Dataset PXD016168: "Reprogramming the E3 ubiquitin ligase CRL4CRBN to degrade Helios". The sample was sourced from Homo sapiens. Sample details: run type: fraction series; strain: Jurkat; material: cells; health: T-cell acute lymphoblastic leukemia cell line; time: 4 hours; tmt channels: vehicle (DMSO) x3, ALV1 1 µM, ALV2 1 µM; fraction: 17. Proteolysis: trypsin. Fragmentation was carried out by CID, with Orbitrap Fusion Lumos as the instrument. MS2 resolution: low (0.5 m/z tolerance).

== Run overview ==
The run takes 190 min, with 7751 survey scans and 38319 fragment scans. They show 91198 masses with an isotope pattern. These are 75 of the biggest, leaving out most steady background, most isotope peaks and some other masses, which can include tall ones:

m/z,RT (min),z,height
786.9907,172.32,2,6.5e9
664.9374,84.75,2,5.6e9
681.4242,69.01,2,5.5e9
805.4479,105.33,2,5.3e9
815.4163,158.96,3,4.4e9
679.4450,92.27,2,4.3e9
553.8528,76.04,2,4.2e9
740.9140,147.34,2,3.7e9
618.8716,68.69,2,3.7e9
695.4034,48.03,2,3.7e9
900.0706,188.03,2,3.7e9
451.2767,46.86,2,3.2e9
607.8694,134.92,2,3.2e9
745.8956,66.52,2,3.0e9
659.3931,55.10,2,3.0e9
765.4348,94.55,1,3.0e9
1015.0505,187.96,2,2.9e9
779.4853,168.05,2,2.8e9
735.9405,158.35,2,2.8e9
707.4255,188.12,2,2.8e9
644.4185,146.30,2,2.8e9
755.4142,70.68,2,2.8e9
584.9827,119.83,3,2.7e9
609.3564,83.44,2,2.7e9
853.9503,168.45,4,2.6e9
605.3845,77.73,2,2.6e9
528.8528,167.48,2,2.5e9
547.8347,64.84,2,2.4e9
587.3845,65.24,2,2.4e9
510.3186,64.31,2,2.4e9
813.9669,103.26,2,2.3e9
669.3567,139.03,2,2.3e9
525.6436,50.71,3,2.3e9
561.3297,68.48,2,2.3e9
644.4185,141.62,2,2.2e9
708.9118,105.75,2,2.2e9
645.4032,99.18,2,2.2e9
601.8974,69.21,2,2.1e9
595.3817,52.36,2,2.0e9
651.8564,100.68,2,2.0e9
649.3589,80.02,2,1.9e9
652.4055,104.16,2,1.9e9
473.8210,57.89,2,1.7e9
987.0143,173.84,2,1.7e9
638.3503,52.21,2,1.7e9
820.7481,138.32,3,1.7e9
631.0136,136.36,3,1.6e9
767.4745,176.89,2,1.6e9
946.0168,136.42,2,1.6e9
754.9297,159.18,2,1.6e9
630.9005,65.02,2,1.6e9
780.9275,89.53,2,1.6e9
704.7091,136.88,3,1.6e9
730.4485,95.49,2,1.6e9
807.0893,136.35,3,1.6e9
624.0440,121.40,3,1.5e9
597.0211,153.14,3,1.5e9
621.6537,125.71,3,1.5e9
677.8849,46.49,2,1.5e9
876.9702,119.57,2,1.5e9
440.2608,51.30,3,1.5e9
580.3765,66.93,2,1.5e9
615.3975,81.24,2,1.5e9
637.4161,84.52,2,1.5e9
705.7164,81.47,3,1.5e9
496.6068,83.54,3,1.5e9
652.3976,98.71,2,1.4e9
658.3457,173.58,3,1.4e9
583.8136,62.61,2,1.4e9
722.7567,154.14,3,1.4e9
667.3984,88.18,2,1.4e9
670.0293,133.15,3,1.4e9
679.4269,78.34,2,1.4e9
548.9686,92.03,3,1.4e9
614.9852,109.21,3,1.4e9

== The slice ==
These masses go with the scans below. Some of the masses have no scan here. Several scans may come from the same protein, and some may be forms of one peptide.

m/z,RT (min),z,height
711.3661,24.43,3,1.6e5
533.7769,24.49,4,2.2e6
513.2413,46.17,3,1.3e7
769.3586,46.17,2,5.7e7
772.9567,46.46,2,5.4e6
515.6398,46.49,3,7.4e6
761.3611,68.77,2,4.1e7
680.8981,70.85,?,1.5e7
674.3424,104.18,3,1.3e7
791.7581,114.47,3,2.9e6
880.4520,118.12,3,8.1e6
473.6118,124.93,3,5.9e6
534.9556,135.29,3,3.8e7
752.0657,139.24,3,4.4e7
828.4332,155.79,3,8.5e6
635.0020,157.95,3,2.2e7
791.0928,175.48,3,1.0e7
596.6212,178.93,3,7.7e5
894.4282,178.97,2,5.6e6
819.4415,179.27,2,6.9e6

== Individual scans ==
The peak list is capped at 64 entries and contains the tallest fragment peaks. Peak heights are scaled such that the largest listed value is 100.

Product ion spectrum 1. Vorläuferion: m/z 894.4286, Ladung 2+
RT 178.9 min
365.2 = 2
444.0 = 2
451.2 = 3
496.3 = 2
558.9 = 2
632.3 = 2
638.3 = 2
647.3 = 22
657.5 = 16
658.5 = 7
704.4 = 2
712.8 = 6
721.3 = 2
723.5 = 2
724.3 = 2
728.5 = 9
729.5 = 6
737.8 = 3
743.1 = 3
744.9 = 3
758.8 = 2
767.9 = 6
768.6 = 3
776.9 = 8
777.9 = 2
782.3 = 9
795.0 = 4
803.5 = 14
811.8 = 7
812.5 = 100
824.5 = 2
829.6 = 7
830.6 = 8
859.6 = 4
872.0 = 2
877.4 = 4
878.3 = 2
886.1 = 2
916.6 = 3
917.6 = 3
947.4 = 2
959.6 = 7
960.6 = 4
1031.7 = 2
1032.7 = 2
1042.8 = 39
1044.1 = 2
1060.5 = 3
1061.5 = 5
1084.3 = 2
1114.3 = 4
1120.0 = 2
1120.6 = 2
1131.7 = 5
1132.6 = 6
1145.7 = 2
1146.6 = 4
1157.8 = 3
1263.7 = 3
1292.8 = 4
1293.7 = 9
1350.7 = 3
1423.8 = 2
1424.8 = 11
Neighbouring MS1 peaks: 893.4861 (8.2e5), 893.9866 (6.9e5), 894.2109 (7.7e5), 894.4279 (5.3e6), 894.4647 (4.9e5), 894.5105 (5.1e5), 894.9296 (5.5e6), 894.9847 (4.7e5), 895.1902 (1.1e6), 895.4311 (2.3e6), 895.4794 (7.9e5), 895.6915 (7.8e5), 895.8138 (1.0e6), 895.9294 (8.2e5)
Best hit: [+229.1629]-QEGIATSDNFMQAF
Confidence: 99%
Protein: Eukaryotic translation initiation factor 4 gamma 2 (EIF4G2, P78344)
Fragment ions: 365.2 y3; 657.5 b4; 658.5 b4 iso1; 728.5 b5; 812.5 b6-NH3; 829.6 b6; 916.6 b7; 959.6 y8; 960.6 y8 iso1; 1031.7 b8; 1060.5 y9; 1131.7 y10; 1145.7 b9; 1292.8 b10; 1423.8 b11

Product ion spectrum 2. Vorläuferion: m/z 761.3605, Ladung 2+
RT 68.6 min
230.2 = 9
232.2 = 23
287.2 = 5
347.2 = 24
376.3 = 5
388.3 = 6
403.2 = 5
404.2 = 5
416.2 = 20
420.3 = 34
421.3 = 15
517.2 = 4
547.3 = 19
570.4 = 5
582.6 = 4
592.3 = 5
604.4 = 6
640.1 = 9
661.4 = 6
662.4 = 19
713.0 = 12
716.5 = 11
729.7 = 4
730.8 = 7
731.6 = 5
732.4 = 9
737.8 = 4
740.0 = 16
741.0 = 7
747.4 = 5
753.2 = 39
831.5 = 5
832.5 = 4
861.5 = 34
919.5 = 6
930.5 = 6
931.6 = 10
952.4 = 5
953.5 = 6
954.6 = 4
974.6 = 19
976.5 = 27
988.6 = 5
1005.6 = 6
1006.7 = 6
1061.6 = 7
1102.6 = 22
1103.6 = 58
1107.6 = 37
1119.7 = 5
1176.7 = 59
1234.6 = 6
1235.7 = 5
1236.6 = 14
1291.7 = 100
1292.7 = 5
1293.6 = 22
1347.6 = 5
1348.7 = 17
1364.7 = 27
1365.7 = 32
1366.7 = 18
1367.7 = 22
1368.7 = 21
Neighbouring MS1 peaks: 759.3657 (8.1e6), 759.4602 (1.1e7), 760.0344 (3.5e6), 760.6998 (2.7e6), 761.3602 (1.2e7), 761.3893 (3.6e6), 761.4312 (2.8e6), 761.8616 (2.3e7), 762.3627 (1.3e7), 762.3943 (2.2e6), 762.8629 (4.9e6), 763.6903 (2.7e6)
Best hit: [+229.1629]-GPWTC[+57.0215]VGDMNR
Confidence: 90%
Protein: Deoxyribonuclease-2-alpha (DNASE2, O00115)
Fragment ions: 287.2 b1; 403.2 y3-NH3; 420.3 y3; 517.2 y4-H2O; 570.4 b3; 592.3 y5; 753.2 precursor-NH3 2+; 831.5 b5; 930.5 b6; 952.4 y8; 1102.6 b8; 1347.6 b10

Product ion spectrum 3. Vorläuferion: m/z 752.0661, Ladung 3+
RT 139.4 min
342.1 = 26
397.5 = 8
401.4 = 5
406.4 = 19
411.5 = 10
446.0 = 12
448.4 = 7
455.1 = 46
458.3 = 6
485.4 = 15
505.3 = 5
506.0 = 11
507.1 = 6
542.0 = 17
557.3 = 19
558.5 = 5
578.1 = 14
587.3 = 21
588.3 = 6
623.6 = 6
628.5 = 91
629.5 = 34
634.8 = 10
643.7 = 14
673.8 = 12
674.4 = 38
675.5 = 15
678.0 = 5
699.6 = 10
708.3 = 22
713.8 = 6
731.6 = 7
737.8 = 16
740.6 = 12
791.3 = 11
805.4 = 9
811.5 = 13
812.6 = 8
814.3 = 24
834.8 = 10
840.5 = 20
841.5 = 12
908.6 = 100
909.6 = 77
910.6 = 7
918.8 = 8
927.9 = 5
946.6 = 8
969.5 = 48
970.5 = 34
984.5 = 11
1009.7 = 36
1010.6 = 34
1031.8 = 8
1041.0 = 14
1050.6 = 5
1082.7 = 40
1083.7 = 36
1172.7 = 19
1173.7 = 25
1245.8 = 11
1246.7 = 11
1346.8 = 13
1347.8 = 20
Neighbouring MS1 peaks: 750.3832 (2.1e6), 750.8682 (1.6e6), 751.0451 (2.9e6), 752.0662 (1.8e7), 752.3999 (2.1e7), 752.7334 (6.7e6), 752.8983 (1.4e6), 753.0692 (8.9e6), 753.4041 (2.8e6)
Best hit: [+229.1629]-NNVAPDELYTPHSWLLR
Confidence: 99%
Protein: Lanosterol synthase (LSS, P48449)
Fragment ions: 401.4 y3; 406.4 y6 2+; 455.1 y7 2+; 458.3 b2; 485.4 b7 2+; 505.3 y8 2+; 542.0 b8 2+; 557.3 b3; 558.5 b3 iso1; 587.3 y4 or y9 2+; 623.6 b9 2+; 628.5 b4; 629.5 b4 iso1; 643.7 y10 2+; 673.8 b10 2+; 674.4 y5; 675.5 y5 iso1; 708.3 y11 2+; 791.3 b12 2+; 811.5 y6; 812.6 y6 iso1; 814.3 y13 2+; 834.8 b13 2+; 840.5 b6; 841.5 b6 iso1; 908.6 y7; 969.5 b7; 970.5 b7 iso1; 1009.7 y8; 1041.0 b16 2+; 1082.7 b8; 1172.7 y9; 1245.8 b9; 1346.8 b10

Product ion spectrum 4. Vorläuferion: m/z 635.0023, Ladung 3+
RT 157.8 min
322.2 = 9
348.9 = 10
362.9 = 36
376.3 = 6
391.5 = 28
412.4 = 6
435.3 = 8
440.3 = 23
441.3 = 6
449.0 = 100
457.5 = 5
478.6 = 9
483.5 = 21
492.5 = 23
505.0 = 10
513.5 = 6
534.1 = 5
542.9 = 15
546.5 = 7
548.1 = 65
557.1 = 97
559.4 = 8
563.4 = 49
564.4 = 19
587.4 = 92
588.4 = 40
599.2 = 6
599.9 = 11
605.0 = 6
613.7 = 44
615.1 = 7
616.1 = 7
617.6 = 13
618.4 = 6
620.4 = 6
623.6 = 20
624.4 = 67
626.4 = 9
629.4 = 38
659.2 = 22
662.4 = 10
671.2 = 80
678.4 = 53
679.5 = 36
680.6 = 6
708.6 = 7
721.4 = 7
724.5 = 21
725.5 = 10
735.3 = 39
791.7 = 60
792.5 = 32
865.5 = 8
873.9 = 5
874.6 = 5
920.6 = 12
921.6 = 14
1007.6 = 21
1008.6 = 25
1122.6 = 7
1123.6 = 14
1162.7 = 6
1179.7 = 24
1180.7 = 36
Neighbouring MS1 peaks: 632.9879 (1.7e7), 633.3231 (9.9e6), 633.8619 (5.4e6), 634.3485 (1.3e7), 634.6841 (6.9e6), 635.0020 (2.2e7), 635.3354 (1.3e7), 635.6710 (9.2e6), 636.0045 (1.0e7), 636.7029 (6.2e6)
Best hit: [+229.1629]-PLFHGDSEIDQLFR
Confidence: 99%
Protein: Cyclin-dependent kinase 1 (CDK1, P06493)
Fragment ions: 322.2 y2; 362.9 b4 2+; 391.5 b5 2+; 412.4 a2; 435.3 y3; 440.3 b2; 441.3 b2 iso1; 449.0 b6 2+; 483.5 b7-H2O 2+; 492.5 b7 2+; 546.5 y4-NH3; 557.1 b8 2+; 559.4 a3; 563.4 y4; 564.4 y4 iso1; 587.4 b3; 588.4 b3 iso1; 613.7 b9 2+; 629.4 precursor-H2O 3+; 659.2 y11 2+; 671.2 b10 2+; 678.4 y5; 724.5 b4; 725.5 b4 iso1; 735.3 b11 2+; 791.7 b12 2+; 920.6 y7; 1007.6 y8; 1122.6 y9; 1162.7 y10-NH3; 1179.7 y10

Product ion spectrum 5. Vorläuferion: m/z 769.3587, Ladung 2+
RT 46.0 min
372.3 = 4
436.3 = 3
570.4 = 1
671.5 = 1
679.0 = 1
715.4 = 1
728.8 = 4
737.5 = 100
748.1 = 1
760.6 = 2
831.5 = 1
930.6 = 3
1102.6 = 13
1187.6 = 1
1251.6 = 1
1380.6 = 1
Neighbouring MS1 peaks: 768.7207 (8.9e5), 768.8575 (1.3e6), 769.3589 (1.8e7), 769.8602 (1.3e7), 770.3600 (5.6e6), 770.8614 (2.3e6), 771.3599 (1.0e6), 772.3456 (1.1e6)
Relative to scan 2, the neutral mass is about 16.00 Da heavier. Shared peaks include that scan's b3, b5, b6 and b8. Moved by the same mass: that scan's y3 to 436.3.
Best hit: [+229.1629]-GPWTC[+57.0215]VGDM[+15.9949]NR
Confidence: 90%
Protein: Deoxyribonuclease-2-alpha (DNASE2, O00115)
Fragment ions: 436.3 y3; 570.4 b3; 671.5 b4; 831.5 b5; 930.6 b6; 1102.6 b8; 1251.6 y10

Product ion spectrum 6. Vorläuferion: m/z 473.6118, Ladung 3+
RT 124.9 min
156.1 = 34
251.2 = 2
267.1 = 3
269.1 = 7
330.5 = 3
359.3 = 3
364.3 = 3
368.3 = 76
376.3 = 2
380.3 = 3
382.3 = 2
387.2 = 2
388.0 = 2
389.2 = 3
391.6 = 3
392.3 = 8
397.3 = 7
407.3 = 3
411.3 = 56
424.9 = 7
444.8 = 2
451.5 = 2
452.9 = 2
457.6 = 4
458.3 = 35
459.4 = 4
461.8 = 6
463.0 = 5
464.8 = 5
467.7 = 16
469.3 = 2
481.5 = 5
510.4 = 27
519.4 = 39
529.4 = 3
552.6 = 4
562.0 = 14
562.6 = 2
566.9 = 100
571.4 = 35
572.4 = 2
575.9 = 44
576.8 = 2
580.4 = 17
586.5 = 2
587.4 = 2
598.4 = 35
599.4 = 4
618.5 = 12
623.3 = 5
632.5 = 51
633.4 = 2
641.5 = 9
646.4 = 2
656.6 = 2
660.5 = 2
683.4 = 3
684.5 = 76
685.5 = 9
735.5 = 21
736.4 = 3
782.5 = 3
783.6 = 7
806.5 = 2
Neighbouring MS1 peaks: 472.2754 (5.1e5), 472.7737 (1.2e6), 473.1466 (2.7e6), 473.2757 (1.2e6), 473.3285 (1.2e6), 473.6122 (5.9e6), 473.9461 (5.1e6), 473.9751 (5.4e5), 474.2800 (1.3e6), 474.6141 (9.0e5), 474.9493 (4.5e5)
Best hit: [+229.1629]-LDLIHESILH
Confidence: 99%
Protein: Eukaryotic translation initiation factor 4 gamma 2 (EIF4G2, P78344)
Fragment ions: 156.1 y1; 251.2 y2-H2O; 269.1 y2; 364.3 y3-H2O; 368.3 y6 2+; 382.3 y3; 411.3 b5 2+; 424.9 y7 2+; 458.3 b2; 459.4 b2 iso1; 467.7 precursor-H2O 3+; 469.3 y4; 481.5 y8 2+; 510.4 b7-H2O 2+; 519.4 b7 2+; 566.9 b8-H2O 2+; 571.4 b3; 572.4 b3 iso1; 575.9 b8 2+; 580.4 y5-H2O; 598.4 y5; 599.4 y5 iso1; 632.5 b9 2+; 684.5 b4; 685.5 b4 iso1; 735.5 y6; 736.4 y6 iso1

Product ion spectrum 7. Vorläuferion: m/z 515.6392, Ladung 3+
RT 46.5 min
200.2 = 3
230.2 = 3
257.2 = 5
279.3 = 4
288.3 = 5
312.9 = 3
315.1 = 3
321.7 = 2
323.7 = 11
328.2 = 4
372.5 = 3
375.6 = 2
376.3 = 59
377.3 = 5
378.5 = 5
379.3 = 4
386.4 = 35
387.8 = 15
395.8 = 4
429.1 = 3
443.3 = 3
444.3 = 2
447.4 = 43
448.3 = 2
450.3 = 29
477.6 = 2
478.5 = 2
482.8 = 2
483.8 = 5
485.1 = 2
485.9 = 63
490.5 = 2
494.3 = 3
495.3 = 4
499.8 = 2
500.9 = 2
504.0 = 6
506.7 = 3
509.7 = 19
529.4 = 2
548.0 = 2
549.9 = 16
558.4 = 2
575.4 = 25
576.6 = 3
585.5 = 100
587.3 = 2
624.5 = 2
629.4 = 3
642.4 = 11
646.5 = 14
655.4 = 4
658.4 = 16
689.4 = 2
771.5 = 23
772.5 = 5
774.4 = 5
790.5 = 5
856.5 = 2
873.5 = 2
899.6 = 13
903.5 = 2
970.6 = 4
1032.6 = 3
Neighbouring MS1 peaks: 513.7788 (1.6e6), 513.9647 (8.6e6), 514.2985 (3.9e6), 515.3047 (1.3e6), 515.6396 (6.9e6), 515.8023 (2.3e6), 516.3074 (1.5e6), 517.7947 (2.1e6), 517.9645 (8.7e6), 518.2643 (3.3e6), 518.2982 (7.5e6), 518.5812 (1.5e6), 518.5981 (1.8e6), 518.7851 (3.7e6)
Best hit: [+229.1629]-EVEAIQAQAK[+229.1629]
Confidence: 99%
Protein: Spectrin beta chain, non-erythrocytic 2 (SPTBN2, O15020)
Fragment ions: 288.3 y3 2+; 323.7 y4 2+; 376.3 y1; 386.4 b5 2+; 387.8 y5 2+; 447.4 y2; 448.3 y2 iso1; 450.3 b6 2+; 485.9 b7 2+; 509.7 precursor-H2O 3+; 549.9 b8 2+; 575.4 y3; 576.6 y3 iso1; 585.5 b9 2+; 629.4 y4-NH3; 646.5 y4; 658.4 b4; 771.5 b5; 772.5 b5 iso1; 774.4 y5; 899.6 b6; 970.6 b7

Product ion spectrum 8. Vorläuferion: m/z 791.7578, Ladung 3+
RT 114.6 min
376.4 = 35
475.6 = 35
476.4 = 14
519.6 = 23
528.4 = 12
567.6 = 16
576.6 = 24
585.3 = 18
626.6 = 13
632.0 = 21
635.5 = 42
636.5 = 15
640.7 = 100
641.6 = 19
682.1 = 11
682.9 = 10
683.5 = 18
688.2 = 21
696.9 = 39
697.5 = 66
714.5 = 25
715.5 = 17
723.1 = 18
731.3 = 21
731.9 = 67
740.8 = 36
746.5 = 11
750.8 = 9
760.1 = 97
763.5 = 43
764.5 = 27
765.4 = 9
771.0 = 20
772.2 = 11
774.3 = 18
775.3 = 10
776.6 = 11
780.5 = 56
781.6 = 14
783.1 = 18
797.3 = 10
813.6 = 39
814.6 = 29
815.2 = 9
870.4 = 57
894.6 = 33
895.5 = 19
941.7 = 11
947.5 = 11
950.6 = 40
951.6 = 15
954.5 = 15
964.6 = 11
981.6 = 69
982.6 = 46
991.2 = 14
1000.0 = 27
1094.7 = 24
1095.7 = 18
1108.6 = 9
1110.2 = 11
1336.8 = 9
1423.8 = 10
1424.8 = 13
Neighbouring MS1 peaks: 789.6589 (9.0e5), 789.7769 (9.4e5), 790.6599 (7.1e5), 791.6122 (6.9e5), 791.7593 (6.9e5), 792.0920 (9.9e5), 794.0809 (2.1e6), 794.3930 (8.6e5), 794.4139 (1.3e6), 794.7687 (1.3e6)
Best hit: [+229.1629]-NALWVHSNQLSMQC[+57.0215]VK[+229.1629]
Confidence: 99%
Protein: Proline-serine-threonine phosphatase-interacting protein 1 (PSTPIP1, O43586)
Fragment ions: 376.4 y1; 519.6 b7 2+; 528.4 b3; 567.6 b8-H2O 2+; 576.6 b8 2+; 635.5 y3; 636.5 y3 iso1; 640.7 b9 2+; 688.2 b10-H2O 2+; 696.9 b10 2+; 714.5 b4; 740.8 b11 2+; 746.5 y4-NH3; 763.5 y4; 764.5 y4 iso1; 813.6 b5; 870.4 b13 2+; 894.6 y5; 895.5 y5 iso1; 964.6 y6-NH3; 981.6 y6; 982.6 y6 iso1; 1094.7 y7; 1095.7 y7 iso1; 1336.8 y9; 1423.8 y10

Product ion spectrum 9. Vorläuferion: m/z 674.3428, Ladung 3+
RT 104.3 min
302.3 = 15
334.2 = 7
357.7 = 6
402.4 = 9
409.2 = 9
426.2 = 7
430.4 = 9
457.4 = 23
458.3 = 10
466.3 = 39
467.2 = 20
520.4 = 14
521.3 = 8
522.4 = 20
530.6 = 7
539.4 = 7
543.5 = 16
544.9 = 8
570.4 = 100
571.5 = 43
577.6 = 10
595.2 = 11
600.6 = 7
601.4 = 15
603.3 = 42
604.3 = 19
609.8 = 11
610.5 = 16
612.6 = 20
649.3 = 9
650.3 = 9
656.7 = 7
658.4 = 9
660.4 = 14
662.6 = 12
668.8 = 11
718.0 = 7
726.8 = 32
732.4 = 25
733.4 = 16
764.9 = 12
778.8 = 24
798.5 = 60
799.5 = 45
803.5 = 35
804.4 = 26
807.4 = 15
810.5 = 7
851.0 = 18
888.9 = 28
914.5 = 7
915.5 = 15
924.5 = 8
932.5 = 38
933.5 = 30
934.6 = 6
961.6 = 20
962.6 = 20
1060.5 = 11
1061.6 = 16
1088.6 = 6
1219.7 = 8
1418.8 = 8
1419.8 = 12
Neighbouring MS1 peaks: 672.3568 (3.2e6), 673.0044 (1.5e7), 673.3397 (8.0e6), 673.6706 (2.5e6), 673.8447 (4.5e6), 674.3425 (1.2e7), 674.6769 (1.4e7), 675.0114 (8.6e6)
Best hit: [+229.1629]-NLLPMYQEAEHGSFR
Confidence: 99%
Protein: Run domain Beclin-1-interacting and cysteine-rich domain-containing protein (RUBCN, Q92622)
Fragment ions: 302.3 y5 2+; 402.4 y7 2+; 409.2 y3; 457.4 b2; 458.3 b2 iso1; 466.3 y4; 530.6 y9 2+; 570.4 b3; 571.5 b3 iso1; 603.3 y5; 604.3 y5 iso1; 609.8 b8 2+; 612.6 y10 2+; 726.8 y12 2+; 732.4 y6; 778.8 b11 2+; 798.5 b5; 803.5 y7; 807.4 b12 2+; 914.5 y8-H2O; 932.5 y8; 961.6 b6; 1060.5 y9; 1418.8 b10

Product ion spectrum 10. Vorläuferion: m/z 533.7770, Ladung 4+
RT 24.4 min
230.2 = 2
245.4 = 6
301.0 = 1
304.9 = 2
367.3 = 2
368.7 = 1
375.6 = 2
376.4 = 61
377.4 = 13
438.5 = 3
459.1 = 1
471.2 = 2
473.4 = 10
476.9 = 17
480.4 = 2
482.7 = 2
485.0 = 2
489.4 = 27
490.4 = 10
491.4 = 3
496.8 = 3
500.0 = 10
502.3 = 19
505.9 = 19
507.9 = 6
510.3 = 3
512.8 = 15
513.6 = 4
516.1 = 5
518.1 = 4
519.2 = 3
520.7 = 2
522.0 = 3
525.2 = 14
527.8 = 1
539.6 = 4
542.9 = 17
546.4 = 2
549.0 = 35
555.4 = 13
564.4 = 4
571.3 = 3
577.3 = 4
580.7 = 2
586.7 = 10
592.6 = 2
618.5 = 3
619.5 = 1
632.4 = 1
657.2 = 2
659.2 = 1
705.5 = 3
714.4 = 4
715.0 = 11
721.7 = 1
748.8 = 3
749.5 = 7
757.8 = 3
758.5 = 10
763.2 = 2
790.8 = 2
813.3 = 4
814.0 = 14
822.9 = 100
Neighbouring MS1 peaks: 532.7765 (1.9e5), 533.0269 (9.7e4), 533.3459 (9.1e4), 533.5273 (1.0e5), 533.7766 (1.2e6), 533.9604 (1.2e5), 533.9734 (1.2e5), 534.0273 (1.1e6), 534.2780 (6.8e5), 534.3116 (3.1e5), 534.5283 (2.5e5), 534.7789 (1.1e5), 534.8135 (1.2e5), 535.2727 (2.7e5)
Best hit: [+229.1629]-HIQQYHM[+15.9949]EDSEIK[+229.1629]
Confidence: 99%
Protein: Protein OS-9 (OS9, Q13438)
Fragment ions: 367.3 b1; 376.4 y1; 377.4 y1 iso1; 476.9 b9 3+; 489.4 y2; 490.4 y2 iso1; 505.9 b10 3+; 549.0 y7 2+; 618.5 y3; 619.5 y3 iso1; 714.4 b9 2+; 757.8 b10 2+

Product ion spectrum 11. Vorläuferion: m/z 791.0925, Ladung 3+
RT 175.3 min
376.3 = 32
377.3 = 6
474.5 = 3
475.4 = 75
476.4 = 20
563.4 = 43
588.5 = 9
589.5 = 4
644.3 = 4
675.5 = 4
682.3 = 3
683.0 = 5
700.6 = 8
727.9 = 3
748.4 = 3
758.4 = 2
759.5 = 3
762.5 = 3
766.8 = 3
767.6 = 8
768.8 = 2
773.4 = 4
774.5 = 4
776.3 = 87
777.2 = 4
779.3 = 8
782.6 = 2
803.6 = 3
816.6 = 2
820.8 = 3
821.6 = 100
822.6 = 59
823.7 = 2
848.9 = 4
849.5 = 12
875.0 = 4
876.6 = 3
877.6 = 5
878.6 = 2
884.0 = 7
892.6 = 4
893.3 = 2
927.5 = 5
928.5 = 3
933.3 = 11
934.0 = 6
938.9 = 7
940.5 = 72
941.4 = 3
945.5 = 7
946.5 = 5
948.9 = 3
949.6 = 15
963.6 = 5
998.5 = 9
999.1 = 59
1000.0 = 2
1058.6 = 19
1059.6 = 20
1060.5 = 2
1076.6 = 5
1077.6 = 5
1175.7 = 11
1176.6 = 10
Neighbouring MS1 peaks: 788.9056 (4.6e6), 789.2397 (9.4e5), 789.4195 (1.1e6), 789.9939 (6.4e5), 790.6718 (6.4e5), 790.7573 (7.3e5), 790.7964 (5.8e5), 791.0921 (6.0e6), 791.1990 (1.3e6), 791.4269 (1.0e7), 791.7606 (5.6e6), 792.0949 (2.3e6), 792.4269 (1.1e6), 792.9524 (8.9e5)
Best hit: [+229.1629]-YLDSIPPGQYMDSSLVK[+229.1629]
Confidence: 99%
Protein: Cyclin-dependent kinase 1 (CDK1, P06493)
Fragment ions: 376.3 y1; 377.3 y1 iso1; 475.4 y2; 476.4 y2 iso1; 588.5 y3; 589.5 y3 iso1; 675.5 y4; 762.5 y5; 776.3 y12 2+; 803.6 b5-H2O; 821.6 b5; 822.6 b5 iso1; 877.6 y6; 878.6 y6 iso1; 933.3 y15 2+; 998.5 b16 2+

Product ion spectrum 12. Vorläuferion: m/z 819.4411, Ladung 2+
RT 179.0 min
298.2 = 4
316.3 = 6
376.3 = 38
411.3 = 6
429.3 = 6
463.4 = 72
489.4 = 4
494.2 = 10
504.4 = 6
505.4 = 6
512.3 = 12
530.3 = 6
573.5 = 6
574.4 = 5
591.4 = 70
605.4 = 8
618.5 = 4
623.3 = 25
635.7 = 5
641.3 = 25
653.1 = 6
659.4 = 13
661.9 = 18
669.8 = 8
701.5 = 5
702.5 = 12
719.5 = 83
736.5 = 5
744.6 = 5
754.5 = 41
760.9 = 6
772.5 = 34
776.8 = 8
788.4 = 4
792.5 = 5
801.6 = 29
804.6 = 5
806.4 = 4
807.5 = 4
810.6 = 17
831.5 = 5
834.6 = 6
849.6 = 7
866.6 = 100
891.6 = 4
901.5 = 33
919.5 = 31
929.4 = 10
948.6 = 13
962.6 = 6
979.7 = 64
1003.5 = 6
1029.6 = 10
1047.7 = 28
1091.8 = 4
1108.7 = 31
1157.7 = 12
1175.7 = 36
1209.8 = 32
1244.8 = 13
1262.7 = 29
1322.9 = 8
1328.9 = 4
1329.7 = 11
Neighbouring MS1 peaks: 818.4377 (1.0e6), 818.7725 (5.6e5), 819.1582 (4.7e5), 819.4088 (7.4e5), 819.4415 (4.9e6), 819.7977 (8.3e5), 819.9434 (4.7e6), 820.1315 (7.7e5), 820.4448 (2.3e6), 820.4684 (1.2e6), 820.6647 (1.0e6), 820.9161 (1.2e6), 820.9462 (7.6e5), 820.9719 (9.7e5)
Best hit: EWLTELFQQSK[+229.1629]
Confidence: 99%
Protein: Eukaryotic translation initiation factor 4 gamma 2 (EIF4G2, P78344)
Fragment ions: 298.2 b2-H2O; 316.3 b2; 376.3 y1; 411.3 b3-H2O; 429.3 b3; 463.4 y2; 512.3 b4-H2O; 530.3 b4; 573.5 y3-H2O; 591.4 y3; 605.4 y8 2+; 641.3 b5-H2O; 659.4 b5; 661.9 y9 2+; 701.5 y4-H2O; 702.5 y4-NH3; 719.5 y4; 744.6 a6; 754.5 b6-H2O; 772.5 b6; 810.6 precursor-H2O 2+; 849.6 y5-NH3; 866.6 y5; 891.6 a7; 901.5 b7-H2O; 919.5 b7; 962.6 y6-NH3; 979.7 y6; 1029.6 b8-H2O; 1047.7 b8; 1091.8 y7-NH3; 1108.7 y7; 1157.7 b9-H2O; 1175.7 b9; 1209.8 y8; 1244.8 b10-H2O; 1262.7 b10; 1322.9 y9

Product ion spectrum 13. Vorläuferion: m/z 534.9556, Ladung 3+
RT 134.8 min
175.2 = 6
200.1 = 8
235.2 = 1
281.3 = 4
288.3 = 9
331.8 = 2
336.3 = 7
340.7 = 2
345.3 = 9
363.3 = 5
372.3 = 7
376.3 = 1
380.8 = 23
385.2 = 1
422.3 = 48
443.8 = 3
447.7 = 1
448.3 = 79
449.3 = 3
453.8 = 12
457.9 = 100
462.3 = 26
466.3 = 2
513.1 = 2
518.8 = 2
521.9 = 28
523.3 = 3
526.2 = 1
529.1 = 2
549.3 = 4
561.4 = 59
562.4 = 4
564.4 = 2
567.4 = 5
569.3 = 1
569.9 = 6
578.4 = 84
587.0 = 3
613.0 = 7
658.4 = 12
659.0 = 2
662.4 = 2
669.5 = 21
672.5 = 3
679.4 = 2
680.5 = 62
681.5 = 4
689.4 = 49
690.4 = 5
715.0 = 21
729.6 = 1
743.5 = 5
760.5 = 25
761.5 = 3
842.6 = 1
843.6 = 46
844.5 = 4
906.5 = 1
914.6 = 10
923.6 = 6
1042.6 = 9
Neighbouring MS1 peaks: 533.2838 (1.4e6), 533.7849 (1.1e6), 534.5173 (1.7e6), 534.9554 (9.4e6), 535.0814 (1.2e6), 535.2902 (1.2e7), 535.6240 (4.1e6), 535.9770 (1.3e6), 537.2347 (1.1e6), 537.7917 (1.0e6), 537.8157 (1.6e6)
Best hit: [+229.1629]-YSSLYAQLC[+57.0215]LR
Confidence: 99%
Protein: Eukaryotic translation initiation factor 4 gamma 2 (EIF4G2, P78344)
Fragment ions: 175.2 y1; 281.3 y4 2+; 288.3 y2; 345.3 y5 2+; 380.8 y6 2+; 422.3 b5 2+; 448.3 y3; 449.3 y3 iso1; 457.9 b6 2+; 462.3 y7 2+ or b2-H2O; 521.9 b7 2+; 549.3 b3-H2O; 561.4 y4; 567.4 b3; 578.4 b8 2+; 658.4 b9 2+; 672.5 y5-NH3; 680.5 b4; 681.5 b4 iso1; 689.4 y5; 690.4 y5 iso1; 715.0 b10 2+; 743.5 y6-NH3; 760.5 y6; 761.5 y6 iso1; 843.6 b5; 844.5 b5 iso1; 914.6 b6; 923.6 y7; 1042.6 b7

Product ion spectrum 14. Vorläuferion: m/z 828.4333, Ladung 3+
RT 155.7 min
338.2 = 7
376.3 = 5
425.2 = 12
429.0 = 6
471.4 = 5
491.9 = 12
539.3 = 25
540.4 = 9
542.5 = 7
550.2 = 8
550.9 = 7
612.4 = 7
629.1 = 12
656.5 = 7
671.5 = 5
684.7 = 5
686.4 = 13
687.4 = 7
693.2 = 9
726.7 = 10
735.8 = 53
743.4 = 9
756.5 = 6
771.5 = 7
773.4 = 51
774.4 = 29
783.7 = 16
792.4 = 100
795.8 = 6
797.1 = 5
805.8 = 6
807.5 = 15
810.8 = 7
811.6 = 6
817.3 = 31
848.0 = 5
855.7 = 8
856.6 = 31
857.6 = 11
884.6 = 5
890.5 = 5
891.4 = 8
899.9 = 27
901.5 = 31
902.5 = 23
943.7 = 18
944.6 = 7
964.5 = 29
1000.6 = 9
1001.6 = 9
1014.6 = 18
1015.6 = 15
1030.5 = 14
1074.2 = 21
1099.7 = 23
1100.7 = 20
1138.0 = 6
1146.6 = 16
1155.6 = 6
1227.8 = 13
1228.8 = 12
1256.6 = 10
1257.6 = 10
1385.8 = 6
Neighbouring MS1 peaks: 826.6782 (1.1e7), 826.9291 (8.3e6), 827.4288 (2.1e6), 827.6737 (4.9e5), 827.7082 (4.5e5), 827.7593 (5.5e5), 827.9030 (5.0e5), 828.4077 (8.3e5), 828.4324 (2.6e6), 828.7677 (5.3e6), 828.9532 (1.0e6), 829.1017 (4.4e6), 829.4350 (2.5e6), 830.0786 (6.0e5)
Best hit: [+229.1629]-QLANSLSGVQNQLQSFNSYR
Confidence: 99%
Protein: Spectrin beta chain, non-erythrocytic 2 (SPTBN2, O15020)
Fragment ions: 338.2 y2; 425.2 y3; 471.4 b2; 539.3 y4; 540.4 y4 iso1; 542.5 b3; 629.1 y10 2+; 656.5 b4; 671.5 b11 2+; 686.4 y5; 687.4 y5 iso1; 693.2 y11 2+; 726.7 b12-H2O 2+; 735.8 b12 2+; 743.4 b5; 756.5 y6-NH3; 773.4 y6; 774.4 y6 iso1; 792.4 b13 2+; 856.6 b6; 857.6 b6 iso1; 884.6 y7-NH3; 890.5 b15-H2O 2+; 899.9 b15 2+; 901.5 y7; 902.5 y7 iso1; 943.7 b7; 944.6 b7 iso1; 1000.6 b8; 1014.6 y8; 1015.6 y8 iso1; 1030.5 b17 2+; 1099.7 b9; 1100.7 b9 iso1; 1227.8 b10; 1228.8 b10 iso1; 1256.6 y10; 1257.6 y10 iso1

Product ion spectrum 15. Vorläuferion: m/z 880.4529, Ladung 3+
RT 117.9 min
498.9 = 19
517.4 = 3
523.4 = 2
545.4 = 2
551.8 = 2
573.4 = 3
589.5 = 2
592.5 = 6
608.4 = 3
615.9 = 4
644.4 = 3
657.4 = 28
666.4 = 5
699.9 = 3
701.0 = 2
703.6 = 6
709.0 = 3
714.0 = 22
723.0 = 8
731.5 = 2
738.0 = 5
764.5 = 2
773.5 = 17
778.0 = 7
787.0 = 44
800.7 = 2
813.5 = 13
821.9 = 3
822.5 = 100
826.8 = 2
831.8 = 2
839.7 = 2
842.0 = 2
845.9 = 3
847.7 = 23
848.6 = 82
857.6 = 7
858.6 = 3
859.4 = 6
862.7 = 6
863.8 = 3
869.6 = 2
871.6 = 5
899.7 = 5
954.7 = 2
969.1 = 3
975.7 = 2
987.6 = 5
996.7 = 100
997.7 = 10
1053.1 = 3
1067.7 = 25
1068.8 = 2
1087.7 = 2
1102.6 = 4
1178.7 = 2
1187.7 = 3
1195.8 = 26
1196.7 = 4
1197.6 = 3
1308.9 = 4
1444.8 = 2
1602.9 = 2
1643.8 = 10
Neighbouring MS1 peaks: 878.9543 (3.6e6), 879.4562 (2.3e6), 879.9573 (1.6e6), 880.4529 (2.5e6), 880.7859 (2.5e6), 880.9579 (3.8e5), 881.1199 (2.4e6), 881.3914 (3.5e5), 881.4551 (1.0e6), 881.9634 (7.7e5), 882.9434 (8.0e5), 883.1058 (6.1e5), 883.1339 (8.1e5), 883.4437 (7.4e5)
Best hit: [+229.1629]-GHVS[+79.9663]PAEDQTIQAPPVSVSALAR
Confidence: 90%
Protein: Run domain Beclin-1-interacting and cysteine-rich domain-containing protein (RUBCN, Q92622)
Fragment ions: 498.9 y10 2+; 517.4 y5; 523.4 b3; 592.5 b4-H3PO4; 615.9 b9 2+; 657.4 b10-H2O 2+; 666.4 b10 2+; 703.6 y7; 714.0 b11-H2O 2+; 723.0 b11 2+; 738.0 b12-H3PO4 2+; 773.5 b13-H3PO4 2+; 778.0 b12-H2O 2+; 787.0 b12 2+; 813.5 b13-H2O 2+; 822.5 b13 2+; 899.7 y9; 969.1 b16 2+; 975.7 y19 2+; 987.6 b7; 996.7 y10; 997.7 y10 iso1; 1067.7 y11; 1068.8 y11 iso1; 1102.6 b8; 1178.7 y12-NH3; 1195.8 y12; 1196.7 y12 iso1; 1308.9 y13; 1444.8 b11; 1643.8 b13

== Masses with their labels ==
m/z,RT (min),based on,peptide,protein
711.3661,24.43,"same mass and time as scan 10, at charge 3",[+229.1629]-HIQQYHM[+15.9949]EDSEIK[+229.1629],OS9
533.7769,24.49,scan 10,[+229.1629]-HIQQYHM[+15.9949]EDSEIK[+229.1629],OS9
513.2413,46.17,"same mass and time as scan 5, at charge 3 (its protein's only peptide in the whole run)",[+229.1629]-GPWTC[+57.0215]VGDM[+15.9949]NR,DNASE2 (rests on one peptide)
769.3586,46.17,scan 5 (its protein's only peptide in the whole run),[+229.1629]-GPWTC[+57.0215]VGDM[+15.9949]NR,DNASE2 (rests on one peptide)
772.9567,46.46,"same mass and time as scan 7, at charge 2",[+229.1629]-EVEAIQAQAK[+229.1629],SPTBN2
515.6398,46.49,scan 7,[+229.1629]-EVEAIQAQAK[+229.1629],SPTBN2
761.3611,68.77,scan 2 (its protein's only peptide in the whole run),[+229.1629]-GPWTC[+57.0215]VGDMNR,DNASE2 (rests on one peptide)
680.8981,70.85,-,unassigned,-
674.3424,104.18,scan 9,[+229.1629]-NLLPMYQEAEHGSFR,RUBCN
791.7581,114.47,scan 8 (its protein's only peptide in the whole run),[+229.1629]-NALWVHSNQLSMQC[+57.0215]VK[+229.1629],PSTPIP1 (rests on one peptide)
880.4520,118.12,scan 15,[+229.1629]-GHVS[+79.9663]PAEDQTIQAPPVSVSALAR,RUBCN
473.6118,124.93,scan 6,[+229.1629]-LDLIHESILH,EIF4G2
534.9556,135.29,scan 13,[+229.1629]-YSSLYAQLC[+57.0215]LR,EIF4G2
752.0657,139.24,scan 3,[+229.1629]-NNVAPDELYTPHSWLLR,LSS
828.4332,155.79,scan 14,[+229.1629]-QLANSLSGVQNQLQSFNSYR,SPTBN2
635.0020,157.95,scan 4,[+229.1629]-PLFHGDSEIDQLFR,CDK1
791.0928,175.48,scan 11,[+229.1629]-YLDSIPPGQYMDSSLVK[+229.1629],CDK1
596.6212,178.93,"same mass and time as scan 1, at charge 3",[+229.1629]-QEGIATSDNFMQAF,EIF4G2
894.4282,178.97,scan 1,[+229.1629]-QEGIATSDNFMQAF,EIF4G2
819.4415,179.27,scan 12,EWLTELFQQSK[+229.1629],EIF4G2

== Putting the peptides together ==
- Scans 1, 6, 12 and 13: 4 peptides of Eukaryotic translation initiation factor 4 gamma 2 (EIF4G2, P78344). These scans cover residues 128-138, 220-229, 609-622 and 688-698 of its 907 residues.
- Scans 4 and 11: 2 peptides of Cyclin-dependent kinase 1 (CDK1, P06493). These scans cover residues 90-106 and 202-215 of its 297 residues.
- Scans 7 and 14: 2 peptides of Spectrin beta chain, non-erythrocytic 2 (SPTBN2, O15020). These scans cover residues 332-351 and 1438-1447 of its 2390 residues.
- Scans 9 and 15: 2 peptides of Run domain Beclin-1-interacting and cysteine-rich domain-containing protein (RUBCN, Q92622). These scans cover residues 263-285 and 550-564 of its 972 residues.